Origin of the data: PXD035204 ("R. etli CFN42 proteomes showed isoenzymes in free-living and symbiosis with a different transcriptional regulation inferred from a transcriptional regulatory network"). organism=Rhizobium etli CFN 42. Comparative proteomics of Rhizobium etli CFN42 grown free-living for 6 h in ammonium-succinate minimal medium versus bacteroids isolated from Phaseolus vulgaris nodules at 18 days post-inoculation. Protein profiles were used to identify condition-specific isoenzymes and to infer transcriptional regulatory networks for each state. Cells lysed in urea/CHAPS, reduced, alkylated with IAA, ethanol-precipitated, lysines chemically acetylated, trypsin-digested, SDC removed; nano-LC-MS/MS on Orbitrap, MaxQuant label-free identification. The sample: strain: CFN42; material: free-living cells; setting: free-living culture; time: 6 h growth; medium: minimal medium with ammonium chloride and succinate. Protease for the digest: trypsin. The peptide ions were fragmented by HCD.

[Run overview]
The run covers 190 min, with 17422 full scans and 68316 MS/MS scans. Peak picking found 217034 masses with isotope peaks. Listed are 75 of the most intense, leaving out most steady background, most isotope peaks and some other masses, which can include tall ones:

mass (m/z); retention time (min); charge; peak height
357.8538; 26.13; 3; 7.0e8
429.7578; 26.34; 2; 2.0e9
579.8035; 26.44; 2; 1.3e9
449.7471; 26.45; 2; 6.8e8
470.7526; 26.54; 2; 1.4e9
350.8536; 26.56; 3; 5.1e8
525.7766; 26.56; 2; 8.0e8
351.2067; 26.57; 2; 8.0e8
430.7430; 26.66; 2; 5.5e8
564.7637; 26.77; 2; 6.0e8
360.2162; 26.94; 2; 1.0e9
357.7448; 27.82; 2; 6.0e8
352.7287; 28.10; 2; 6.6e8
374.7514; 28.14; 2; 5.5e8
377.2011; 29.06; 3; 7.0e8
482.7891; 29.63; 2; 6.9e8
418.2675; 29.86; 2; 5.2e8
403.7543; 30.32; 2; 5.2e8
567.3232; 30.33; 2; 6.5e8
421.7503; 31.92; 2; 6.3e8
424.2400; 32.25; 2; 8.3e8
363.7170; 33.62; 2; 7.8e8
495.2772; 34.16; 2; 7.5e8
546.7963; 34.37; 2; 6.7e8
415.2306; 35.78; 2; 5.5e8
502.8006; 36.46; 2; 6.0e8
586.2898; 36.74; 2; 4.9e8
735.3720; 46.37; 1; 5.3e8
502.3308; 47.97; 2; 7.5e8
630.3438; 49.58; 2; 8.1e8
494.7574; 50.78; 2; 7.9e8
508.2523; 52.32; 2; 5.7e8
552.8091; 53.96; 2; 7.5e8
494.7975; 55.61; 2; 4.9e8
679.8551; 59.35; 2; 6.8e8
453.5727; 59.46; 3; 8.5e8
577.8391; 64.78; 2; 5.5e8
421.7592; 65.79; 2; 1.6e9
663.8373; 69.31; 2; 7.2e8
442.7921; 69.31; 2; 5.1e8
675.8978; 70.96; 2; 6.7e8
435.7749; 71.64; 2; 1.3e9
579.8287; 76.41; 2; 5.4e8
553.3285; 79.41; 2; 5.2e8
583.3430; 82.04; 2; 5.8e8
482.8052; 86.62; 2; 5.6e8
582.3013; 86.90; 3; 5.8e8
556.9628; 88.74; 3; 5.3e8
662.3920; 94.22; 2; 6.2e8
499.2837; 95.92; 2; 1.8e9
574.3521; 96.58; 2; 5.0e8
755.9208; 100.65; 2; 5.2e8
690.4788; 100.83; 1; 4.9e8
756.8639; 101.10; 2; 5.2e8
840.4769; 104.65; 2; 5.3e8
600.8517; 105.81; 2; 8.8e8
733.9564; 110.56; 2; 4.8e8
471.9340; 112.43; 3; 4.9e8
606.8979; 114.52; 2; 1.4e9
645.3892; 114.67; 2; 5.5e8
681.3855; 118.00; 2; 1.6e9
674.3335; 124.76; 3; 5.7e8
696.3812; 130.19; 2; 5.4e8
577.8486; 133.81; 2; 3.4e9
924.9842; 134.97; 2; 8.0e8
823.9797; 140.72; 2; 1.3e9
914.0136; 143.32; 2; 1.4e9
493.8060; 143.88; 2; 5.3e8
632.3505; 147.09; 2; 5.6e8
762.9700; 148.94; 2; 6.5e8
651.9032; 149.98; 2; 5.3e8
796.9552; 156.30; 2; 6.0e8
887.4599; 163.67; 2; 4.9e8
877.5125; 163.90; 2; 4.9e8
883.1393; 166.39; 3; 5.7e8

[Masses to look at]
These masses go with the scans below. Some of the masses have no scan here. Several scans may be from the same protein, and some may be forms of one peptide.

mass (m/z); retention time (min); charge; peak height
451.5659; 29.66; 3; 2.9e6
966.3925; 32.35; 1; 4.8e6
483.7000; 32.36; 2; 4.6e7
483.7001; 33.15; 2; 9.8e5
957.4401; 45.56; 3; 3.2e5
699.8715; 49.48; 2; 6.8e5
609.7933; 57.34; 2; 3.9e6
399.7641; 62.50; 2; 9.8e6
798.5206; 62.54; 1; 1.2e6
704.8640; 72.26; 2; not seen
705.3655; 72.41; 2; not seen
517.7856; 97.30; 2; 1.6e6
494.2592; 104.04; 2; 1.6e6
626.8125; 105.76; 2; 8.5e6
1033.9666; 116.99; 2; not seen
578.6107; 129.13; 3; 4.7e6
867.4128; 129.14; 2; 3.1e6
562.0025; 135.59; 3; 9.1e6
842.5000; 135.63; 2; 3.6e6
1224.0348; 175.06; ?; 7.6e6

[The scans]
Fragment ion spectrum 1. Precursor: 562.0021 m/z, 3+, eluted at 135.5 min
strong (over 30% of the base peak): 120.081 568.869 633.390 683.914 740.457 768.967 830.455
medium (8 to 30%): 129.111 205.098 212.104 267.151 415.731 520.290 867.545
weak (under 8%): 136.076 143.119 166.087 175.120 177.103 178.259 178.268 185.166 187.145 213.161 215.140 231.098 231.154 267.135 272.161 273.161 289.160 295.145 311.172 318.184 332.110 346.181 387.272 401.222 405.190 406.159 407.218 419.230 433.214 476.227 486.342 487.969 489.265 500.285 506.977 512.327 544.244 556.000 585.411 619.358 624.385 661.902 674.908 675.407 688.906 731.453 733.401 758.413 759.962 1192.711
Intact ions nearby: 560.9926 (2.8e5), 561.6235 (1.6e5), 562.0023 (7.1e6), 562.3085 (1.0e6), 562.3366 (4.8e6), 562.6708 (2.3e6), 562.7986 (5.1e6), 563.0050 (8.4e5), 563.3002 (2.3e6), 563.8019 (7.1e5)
First choice: FGLTELRPGQVVLVR
Certainty: almost certain
Interpreted peaks:
120.081 imm(F)
175.120 y1
177.103 a2
185.166 internal VL-CO
187.145 internal LT-CO
205.098 b2
213.161 internal VL
215.140 internal LT
231.098 internal TE
272.161 internal GLT
318.184 b3
387.272 y3
401.222 b4-H2O
419.230 b4
486.342 y4
500.285 internal TELR
512.327 y9++
556.000 parent-H2O+++
568.869 y10++
585.411 y5
624.385 y11-H2O++
633.390 y11++
674.908 y12-H2O++
675.407 y12-NH3++
683.914 y12++
731.453 y13-H2O++
740.457 y13++
759.962 y14-H2O++
768.967 y14++
867.545 y8

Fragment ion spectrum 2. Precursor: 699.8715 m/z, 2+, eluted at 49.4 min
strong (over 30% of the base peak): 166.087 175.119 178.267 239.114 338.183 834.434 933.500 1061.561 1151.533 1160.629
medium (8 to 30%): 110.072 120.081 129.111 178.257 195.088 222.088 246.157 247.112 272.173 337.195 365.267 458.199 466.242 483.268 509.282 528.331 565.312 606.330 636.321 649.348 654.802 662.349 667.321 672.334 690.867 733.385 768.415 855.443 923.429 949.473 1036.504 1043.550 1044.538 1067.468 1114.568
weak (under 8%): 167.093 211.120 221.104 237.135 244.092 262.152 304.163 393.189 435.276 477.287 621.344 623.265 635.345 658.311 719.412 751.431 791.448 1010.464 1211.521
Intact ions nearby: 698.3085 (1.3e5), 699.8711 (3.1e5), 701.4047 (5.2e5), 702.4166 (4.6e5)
First choice: THVQVTATSGLER
Certainty: almost certain
Interpreted peaks:
110.072 imm(H)
175.119 y1
211.120 a2
221.104 b2-H2O
237.135 internal HV
239.114 b2
304.163 y2
338.183 b3
466.242 b4
565.312 b5
649.348 y12++
662.349 y6
690.867 parent-H2O++
733.385 y7
834.434 y8
933.500 y9
1043.550 y10-H2O
1044.538 y10-NH3
1061.561 y10
1160.629 y11

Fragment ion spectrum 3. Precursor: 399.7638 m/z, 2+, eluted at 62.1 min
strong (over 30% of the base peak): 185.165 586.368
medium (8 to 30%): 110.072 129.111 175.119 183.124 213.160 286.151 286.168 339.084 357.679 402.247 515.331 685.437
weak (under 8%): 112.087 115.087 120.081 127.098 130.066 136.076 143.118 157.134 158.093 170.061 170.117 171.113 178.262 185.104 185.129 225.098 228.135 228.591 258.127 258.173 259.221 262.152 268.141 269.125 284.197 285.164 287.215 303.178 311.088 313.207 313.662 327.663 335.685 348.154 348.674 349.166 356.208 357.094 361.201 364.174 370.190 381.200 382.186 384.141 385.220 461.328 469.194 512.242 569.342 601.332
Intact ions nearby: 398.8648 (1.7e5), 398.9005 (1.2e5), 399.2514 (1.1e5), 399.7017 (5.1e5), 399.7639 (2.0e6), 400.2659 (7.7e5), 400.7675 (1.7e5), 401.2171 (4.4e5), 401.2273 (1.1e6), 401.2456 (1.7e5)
First choice: IVALVQR
Certainty: almost certain
Interpreted peaks:
112.087 imm(R-NH3)
143.118 internal VA-CO
157.134 internal AL-CO
158.093 y1-NH3
171.113 internal VA
175.119 y1
185.129 internal AL
185.165 a2
213.160 b2
228.135 internal VQ
258.173 y4++
284.197 b3
286.151 y2-NH3
303.178 y2
385.220 y3-NH3
402.247 y3
515.331 y4
569.342 y5-NH3
586.368 y5
685.437 y6

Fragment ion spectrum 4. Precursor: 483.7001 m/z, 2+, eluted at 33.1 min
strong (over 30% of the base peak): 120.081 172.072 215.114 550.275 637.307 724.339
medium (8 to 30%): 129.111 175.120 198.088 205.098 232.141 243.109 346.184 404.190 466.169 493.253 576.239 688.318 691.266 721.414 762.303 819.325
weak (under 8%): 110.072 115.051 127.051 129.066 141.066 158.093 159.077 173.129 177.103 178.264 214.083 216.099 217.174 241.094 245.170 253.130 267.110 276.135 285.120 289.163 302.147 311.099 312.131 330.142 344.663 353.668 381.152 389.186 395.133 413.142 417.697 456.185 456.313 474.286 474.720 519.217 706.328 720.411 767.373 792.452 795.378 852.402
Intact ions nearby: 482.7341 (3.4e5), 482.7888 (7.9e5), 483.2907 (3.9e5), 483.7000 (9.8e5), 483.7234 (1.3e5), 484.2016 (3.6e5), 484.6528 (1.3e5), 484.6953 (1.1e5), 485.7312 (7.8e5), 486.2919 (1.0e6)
First choice: FGADGDGDGR
Certainty: almost certain
Interpreted peaks:
120.081 imm(F)
158.093 y1-NH3
175.120 y1
177.103 a2
205.098 b2
215.114 y2-NH3
232.141 y2
276.135 b3
330.142 y3-NH3
404.190 y4
519.217 y5
576.239 y6
691.266 y7
762.303 y8
819.325 y9

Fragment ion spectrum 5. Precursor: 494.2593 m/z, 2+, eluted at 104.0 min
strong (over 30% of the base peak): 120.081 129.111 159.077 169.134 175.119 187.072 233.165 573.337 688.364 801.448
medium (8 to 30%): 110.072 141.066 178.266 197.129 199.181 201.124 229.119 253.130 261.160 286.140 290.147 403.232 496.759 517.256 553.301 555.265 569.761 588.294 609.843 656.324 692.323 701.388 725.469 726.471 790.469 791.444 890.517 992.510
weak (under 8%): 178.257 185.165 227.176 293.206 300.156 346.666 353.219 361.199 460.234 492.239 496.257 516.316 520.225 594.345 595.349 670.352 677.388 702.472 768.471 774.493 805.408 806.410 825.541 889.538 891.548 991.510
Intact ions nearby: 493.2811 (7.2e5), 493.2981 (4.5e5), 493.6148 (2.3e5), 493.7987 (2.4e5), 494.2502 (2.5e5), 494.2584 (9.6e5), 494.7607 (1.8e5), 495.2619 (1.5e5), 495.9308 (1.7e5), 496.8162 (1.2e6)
First choice: GELDGLIDR
Certainty: almost certain
Interpreted peaks:
159.077 a2
175.119 y1
187.072 b2
286.140 internal LDG
290.147 y2
300.156 b3
403.232 y3
516.316 y4
573.337 y5
670.352 y6-H2O
688.364 y6
801.448 y7

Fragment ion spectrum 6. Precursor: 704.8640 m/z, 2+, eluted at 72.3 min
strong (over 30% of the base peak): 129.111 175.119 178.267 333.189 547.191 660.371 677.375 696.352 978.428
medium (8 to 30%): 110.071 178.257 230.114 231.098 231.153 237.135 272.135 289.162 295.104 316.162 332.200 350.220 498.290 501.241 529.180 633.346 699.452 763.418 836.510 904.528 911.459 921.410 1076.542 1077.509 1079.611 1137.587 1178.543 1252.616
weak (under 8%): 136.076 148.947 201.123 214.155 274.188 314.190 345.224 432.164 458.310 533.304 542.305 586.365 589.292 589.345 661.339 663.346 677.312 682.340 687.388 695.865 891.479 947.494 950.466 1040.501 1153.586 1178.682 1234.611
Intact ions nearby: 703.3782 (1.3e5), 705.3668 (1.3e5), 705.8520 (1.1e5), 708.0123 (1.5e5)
First choice: RDGYQTILEGTR
Certainty: more likely than not
Interpreted peaks:
136.076 imm(Y)
175.119 y1
272.135 b2
316.162 y3-NH3
333.189 y3
695.865 parent-H2O++
696.352 parent-NH3++
947.494 b8
1076.542 b9
1137.587 y10
1234.611 b11
1252.616 y11

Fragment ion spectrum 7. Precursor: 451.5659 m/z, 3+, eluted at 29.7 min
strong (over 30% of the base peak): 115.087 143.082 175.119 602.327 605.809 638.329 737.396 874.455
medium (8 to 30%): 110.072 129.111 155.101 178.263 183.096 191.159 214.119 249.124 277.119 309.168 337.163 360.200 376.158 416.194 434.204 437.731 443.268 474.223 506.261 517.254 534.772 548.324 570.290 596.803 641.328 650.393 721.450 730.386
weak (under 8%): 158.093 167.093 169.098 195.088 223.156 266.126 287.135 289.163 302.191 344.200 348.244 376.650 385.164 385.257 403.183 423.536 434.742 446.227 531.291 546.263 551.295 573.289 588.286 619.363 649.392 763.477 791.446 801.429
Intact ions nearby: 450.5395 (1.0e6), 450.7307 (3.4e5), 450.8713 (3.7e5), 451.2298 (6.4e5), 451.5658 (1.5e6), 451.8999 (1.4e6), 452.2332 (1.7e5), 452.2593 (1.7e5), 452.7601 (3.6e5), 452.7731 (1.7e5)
First choice: AAAAGHHVSVYNR
Certainty: almost certain
Interpreted peaks:
110.072 imm(H)
115.087 a2
143.082 b2
158.093 y1-NH3
167.093 internal GH-CO
175.119 y1
195.088 internal GH
214.119 b3
266.126 internal AGH
289.163 y2
337.163 internal AAGH
360.200 y6-H2O++
403.183 internal AGHH
437.731 y7++
506.261 y8++
534.772 y9++
551.295 y4
570.290 y10++
596.803 y11-H2O++
605.809 y11++
638.329 y5
641.328 y12++
737.396 y6
874.455 y7

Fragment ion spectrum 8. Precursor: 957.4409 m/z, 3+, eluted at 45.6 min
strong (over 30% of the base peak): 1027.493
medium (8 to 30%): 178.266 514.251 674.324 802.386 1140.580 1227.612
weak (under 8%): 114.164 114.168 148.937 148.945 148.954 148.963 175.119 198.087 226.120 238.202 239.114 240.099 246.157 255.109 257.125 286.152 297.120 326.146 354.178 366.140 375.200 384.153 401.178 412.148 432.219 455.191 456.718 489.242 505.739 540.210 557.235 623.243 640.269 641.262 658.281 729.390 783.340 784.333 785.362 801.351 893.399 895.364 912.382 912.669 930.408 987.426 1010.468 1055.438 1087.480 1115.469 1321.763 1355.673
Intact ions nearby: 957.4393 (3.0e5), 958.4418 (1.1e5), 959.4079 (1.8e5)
First choice: ADAGNQTGSQGQGSQQQSLPQQGQGGEAR
Certainty: almost certain
Interpreted peaks:
175.119 y1
226.120 internal PQ
240.099 b3-H2O
246.157 y2
257.125 internal QQ
297.120 b4-H2O
354.178 internal PQQ
375.200 y3
401.178 internal GNQT
412.148 b5-NH3
432.219 y4
456.718 y9-H2O++
489.242 y5
505.739 y10-NH3++
514.251 y10++
540.210 b6-NH3
557.235 b6
640.269 b7-H2O
641.262 b7-NH3
658.281 b7
674.324 y7
784.333 b9-H2O
785.362 y8-NH3
802.386 y8
912.382 b10-H2O
987.426 b11
1010.468 y10-NH3
1027.493 y10
1087.480 a12
1115.469 b12
1140.580 y11
1227.612 y12
1355.673 y13

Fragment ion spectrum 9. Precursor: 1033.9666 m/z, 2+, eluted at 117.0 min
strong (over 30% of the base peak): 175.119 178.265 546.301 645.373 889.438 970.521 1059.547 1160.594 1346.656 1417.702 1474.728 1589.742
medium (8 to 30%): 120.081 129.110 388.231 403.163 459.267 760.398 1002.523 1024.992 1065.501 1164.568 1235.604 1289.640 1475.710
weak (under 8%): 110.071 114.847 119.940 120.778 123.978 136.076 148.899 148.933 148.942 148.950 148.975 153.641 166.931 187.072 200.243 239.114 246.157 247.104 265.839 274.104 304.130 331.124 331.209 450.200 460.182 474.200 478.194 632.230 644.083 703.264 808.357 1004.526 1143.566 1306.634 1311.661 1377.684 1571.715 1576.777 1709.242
First choice: TDGGFN[Deamidated]GAGETGIEDVSAGGVR
Certainty: highly likely
Interpreted peaks:
120.081 imm(F)
175.119 y1
187.072 internal GE
274.104 b3
331.124 b4
331.209 y3
388.231 y4
450.200 a5
459.267 y5
460.182 b5-H2O
478.194 b5
546.301 y6
632.230 b7-H2O
645.373 y7
703.264 b8-H2O
760.398 y8
889.438 y9
1002.523 y10
1059.547 y11
1143.566 y12-NH3
1160.594 y12
1289.640 y13
1346.656 y14
1417.702 y15
1474.728 y16
1589.742 y17

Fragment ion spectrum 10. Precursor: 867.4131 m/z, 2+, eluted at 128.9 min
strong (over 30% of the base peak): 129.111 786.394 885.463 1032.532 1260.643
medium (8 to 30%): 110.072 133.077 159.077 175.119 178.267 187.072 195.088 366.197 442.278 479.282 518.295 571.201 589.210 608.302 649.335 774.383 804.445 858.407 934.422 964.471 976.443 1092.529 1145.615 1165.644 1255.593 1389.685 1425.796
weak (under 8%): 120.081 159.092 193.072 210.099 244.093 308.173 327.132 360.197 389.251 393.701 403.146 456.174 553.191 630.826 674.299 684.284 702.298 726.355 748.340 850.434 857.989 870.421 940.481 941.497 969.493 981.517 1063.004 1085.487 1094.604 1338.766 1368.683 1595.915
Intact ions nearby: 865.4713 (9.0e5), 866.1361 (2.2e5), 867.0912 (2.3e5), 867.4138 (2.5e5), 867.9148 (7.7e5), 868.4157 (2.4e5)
First choice: GEGTEDIFVHMETLR
Certainty: almost certain
Interpreted peaks:
110.072 imm(H)
120.081 imm(F)
159.077 a2
175.119 y1
187.072 b2
244.093 b3
327.132 b4-H2O
389.251 y3
403.146 internal GTED
456.174 b5-H2O
518.295 y4
571.201 b6-H2O
589.210 b6
630.826 y10++
649.335 y5
674.299 a7
684.284 b7-H2O
702.298 b7
774.383 y13++
786.394 y6
858.407 parent-H2O++
885.463 y7
1032.532 y8
1085.487 b10
1145.615 y9
1260.643 y10
1389.685 y11

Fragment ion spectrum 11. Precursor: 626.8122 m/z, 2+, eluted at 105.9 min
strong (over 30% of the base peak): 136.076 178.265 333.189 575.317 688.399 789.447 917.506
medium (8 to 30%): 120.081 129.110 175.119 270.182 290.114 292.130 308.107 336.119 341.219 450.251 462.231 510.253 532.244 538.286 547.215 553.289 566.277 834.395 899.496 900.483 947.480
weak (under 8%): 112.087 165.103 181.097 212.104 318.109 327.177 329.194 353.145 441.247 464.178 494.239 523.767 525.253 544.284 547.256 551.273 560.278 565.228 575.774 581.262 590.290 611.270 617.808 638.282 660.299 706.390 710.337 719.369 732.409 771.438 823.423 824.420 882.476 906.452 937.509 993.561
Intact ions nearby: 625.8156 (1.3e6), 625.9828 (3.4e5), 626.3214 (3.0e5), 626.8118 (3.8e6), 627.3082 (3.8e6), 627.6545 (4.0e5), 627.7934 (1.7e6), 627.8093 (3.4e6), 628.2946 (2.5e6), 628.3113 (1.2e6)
First choice: DGYQTILEGTR
Certainty: almost certain
Interpreted peaks:
112.087 imm(R-NH3)
136.076 imm(Y)
175.119 y1
292.130 internal YQ
318.109 b3-H2O
333.189 y3
336.119 b3
450.251 y8-H2O++
462.231 y4
464.178 b4
547.215 b5-H2O
565.228 b5
575.317 y5
617.808 parent-H2O++
660.299 b6-H2O
688.399 y6
771.438 y7-H2O
789.447 y7
899.496 y8-H2O
900.483 y8-NH3
917.506 y8

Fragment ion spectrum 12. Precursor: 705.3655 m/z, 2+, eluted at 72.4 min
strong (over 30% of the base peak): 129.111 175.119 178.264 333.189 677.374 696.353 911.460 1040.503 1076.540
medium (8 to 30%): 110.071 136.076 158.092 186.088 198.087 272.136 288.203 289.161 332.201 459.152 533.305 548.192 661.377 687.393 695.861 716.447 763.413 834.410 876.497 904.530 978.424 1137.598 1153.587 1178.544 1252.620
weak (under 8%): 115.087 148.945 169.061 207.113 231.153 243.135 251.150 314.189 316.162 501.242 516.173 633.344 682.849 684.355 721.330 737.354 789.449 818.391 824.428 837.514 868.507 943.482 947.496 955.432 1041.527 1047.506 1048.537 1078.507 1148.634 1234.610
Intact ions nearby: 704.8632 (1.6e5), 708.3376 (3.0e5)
First choice: RDGYQTILEGTR as its M+1 isotope
Certainty: almost certain
Interpreted peaks:
136.076 imm(Y)
158.092 y1-NH3
175.119 y1
272.136 b2
316.162 y3-NH3
333.189 y3
695.861 parent-H2O++
696.353 parent-NH3++
721.330 b6
789.449 y7
834.410 b7
947.496 b8
1076.540 b9
1137.598 y10
1234.610 b11
1252.620 y11

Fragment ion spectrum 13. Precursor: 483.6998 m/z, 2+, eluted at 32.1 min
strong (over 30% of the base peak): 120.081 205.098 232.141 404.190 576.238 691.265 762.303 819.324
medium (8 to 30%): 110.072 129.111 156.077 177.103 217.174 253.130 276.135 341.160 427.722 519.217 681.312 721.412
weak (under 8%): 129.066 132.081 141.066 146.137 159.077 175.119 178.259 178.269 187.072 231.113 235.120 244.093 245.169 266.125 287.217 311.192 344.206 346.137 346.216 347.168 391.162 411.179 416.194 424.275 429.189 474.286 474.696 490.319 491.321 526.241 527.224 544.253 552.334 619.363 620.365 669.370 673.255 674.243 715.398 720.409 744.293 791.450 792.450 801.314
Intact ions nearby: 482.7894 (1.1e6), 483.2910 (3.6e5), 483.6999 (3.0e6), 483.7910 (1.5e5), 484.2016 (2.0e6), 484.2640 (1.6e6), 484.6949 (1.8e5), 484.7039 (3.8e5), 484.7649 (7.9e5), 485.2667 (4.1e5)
Same precursor as scan 4. The peaks in common include scan 4's y1, y2, y4, y5, y6, y7, y8 and y9.
First choice: FGADGDGDGR
Certainty: almost certain
Interpreted peaks:
120.081 imm(F)
129.066 internal GA
159.077 internal AD-CO
175.119 y1
177.103 a2
187.072 internal AD
205.098 b2
232.141 y2
244.093 internal GAD
276.135 b3
346.137 y7++
347.168 y3
391.162 b4
404.190 y4
474.696 parent-H2O++
519.217 y5
576.238 y6
673.255 y7-H2O
674.243 y7-NH3
691.265 y7
744.293 y8-H2O
762.303 y8
801.314 y9-H2O
819.324 y9

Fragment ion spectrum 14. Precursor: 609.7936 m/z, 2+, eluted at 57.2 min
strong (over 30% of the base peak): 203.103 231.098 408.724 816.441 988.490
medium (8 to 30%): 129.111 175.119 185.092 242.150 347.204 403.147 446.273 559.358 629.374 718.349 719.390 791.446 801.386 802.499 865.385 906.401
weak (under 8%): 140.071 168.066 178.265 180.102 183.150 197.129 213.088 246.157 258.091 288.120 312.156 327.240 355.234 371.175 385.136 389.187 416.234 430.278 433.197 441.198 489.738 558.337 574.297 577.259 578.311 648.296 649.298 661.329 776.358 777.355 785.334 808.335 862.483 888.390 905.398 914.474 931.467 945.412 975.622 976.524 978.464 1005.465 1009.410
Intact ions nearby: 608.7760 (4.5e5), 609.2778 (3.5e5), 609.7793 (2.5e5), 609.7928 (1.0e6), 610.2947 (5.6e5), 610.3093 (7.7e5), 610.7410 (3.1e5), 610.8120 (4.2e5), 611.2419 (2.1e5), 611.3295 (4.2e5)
First choice: TEGDPC[Carbamidomethyl]IVTAR
Certainty: almost certain
Interpreted peaks:
175.119 y1
203.103 a2
213.088 b2-H2O
231.098 b2
246.157 y2
258.091 internal PC[Carbamidomethyl]
288.120 b3
347.204 y3
371.175 internal PC[Carbamidomethyl]I
385.136 b4-H2O
403.147 b4
408.724 y7++
446.273 y4
559.358 y5
719.390 y6
816.441 y7
931.467 y8
988.490 y9
Probable co-eluting peptide: AGIIM[Oxidation]GSGGPSTR, 2+, precursor 610.31. Ions: b3 242.150, b4 355.234, y6 574.297, y7 661.329, y8 718.349, y9 865.385, y10 978.464

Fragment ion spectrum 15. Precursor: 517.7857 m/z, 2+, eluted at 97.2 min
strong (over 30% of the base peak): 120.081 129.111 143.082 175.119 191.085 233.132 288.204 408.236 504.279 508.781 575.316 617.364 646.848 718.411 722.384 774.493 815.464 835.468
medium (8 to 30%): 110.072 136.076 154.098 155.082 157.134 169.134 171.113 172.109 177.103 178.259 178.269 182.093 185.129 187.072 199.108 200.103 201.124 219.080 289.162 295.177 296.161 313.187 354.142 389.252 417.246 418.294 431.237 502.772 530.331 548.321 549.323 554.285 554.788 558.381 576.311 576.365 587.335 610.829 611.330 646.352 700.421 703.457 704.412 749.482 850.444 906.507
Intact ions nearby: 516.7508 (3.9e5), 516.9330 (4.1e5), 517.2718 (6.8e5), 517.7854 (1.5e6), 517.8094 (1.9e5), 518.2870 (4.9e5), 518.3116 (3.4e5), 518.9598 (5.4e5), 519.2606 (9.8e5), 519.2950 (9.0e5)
First choice: QALFASIER
Certainty: about even
Alternative assignments: QALFASLER (about even)
The sequence fits with Ile and with Leu.
Interpreted peaks (first sequence):
120.081 imm(F)
157.134 internal AL-CO
172.109 a2
175.119 y1
182.093 b2-H2O
185.129 internal AL
200.103 b2
201.124 internal SI
295.177 b3-H2O
296.161 b3-NH3
313.187 b3
417.246 y3
504.279 y4
508.781 parent-H2O++
575.316 y5
722.384 y6
835.468 y7
906.507 y8

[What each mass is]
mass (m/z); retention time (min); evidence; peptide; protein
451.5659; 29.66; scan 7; AAAAGHHVSVYNR; mRNA-binding protein (Q2K6R6)
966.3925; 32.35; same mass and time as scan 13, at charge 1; FGADGDGDGR; Membrane-bound lytic murein transglycosylase protein (Q2K2U2)
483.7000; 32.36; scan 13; FGADGDGDGR; Membrane-bound lytic murein transglycosylase protein (Q2K2U2)
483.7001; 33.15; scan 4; FGADGDGDGR; Membrane-bound lytic murein transglycosylase protein (Q2K2U2)
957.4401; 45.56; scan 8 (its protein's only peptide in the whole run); ADAGNQTGSQGQGSQQQSLPQQGQGGEAR; motD (rests on one peptide)
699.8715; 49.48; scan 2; THVQVTATSGLER; cspA3
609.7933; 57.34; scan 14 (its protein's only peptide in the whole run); TEGDPC[Carbamidomethyl]IVTAR; Hypothetical conserved protein (Q2KE07) (rests on one peptide)
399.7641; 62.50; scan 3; IVALVQR; cspA3
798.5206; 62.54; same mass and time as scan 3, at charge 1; IVALVQR; cspA3
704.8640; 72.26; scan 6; RDGYQTILEGTR (uncertain); cspA3, if the peptide is right
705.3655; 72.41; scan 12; RDGYQTILEGTR as its M+1 isotope; cspA3
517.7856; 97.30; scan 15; QALFASIER (I or L uncertain); Membrane-bound lytic murein transglycosylase protein (Q2K2U2)
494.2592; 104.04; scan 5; GELDGLIDR; mRNA-binding protein (Q2K6R6)
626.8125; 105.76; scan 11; DGYQTILEGTR; cspA3
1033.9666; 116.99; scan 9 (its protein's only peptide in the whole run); TDGGFN[Deamidated]GAGETGIEDVSAGGVR; motD (rests on one peptide)
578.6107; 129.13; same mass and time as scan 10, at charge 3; GEGTEDIFVHMETLR; cspA3
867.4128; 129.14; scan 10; GEGTEDIFVHMETLR; cspA3
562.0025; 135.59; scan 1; FGLTELRPGQVVLVR; cspA3
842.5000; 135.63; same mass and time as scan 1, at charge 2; FGLTELRPGQVVLVR; cspA3
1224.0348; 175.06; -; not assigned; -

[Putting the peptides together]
- Scans 1, 2, 3, 10, 11 and 12: 6 peptides of Cold shock protein (cspA3, Q2K913). These scans cover residues 60-78, 107-119, 137-151 and 153-167 of its 192 residues. Scan 6 may belong here too.
- Scans 4, 13 and 15: 2 peptides of Membrane-bound lytic murein transglycosylase protein (RHE_CH04101, Q2K2U2). These scans cover residues 108-116 and 202-211 of its 274 residues.
- Scans 5 and 7: 2 peptides of mRNA-binding protein (RHE_CH02699, Q2K6R6). These scans cover residues 22-34 and 309-317 of its 326 residues.
- Scans 8 and 9: 2 peptides of Chemotaxis motility protein (motD, Q2KCE4). These scans cover residues 407-435 and 445-466 of its 475 residues.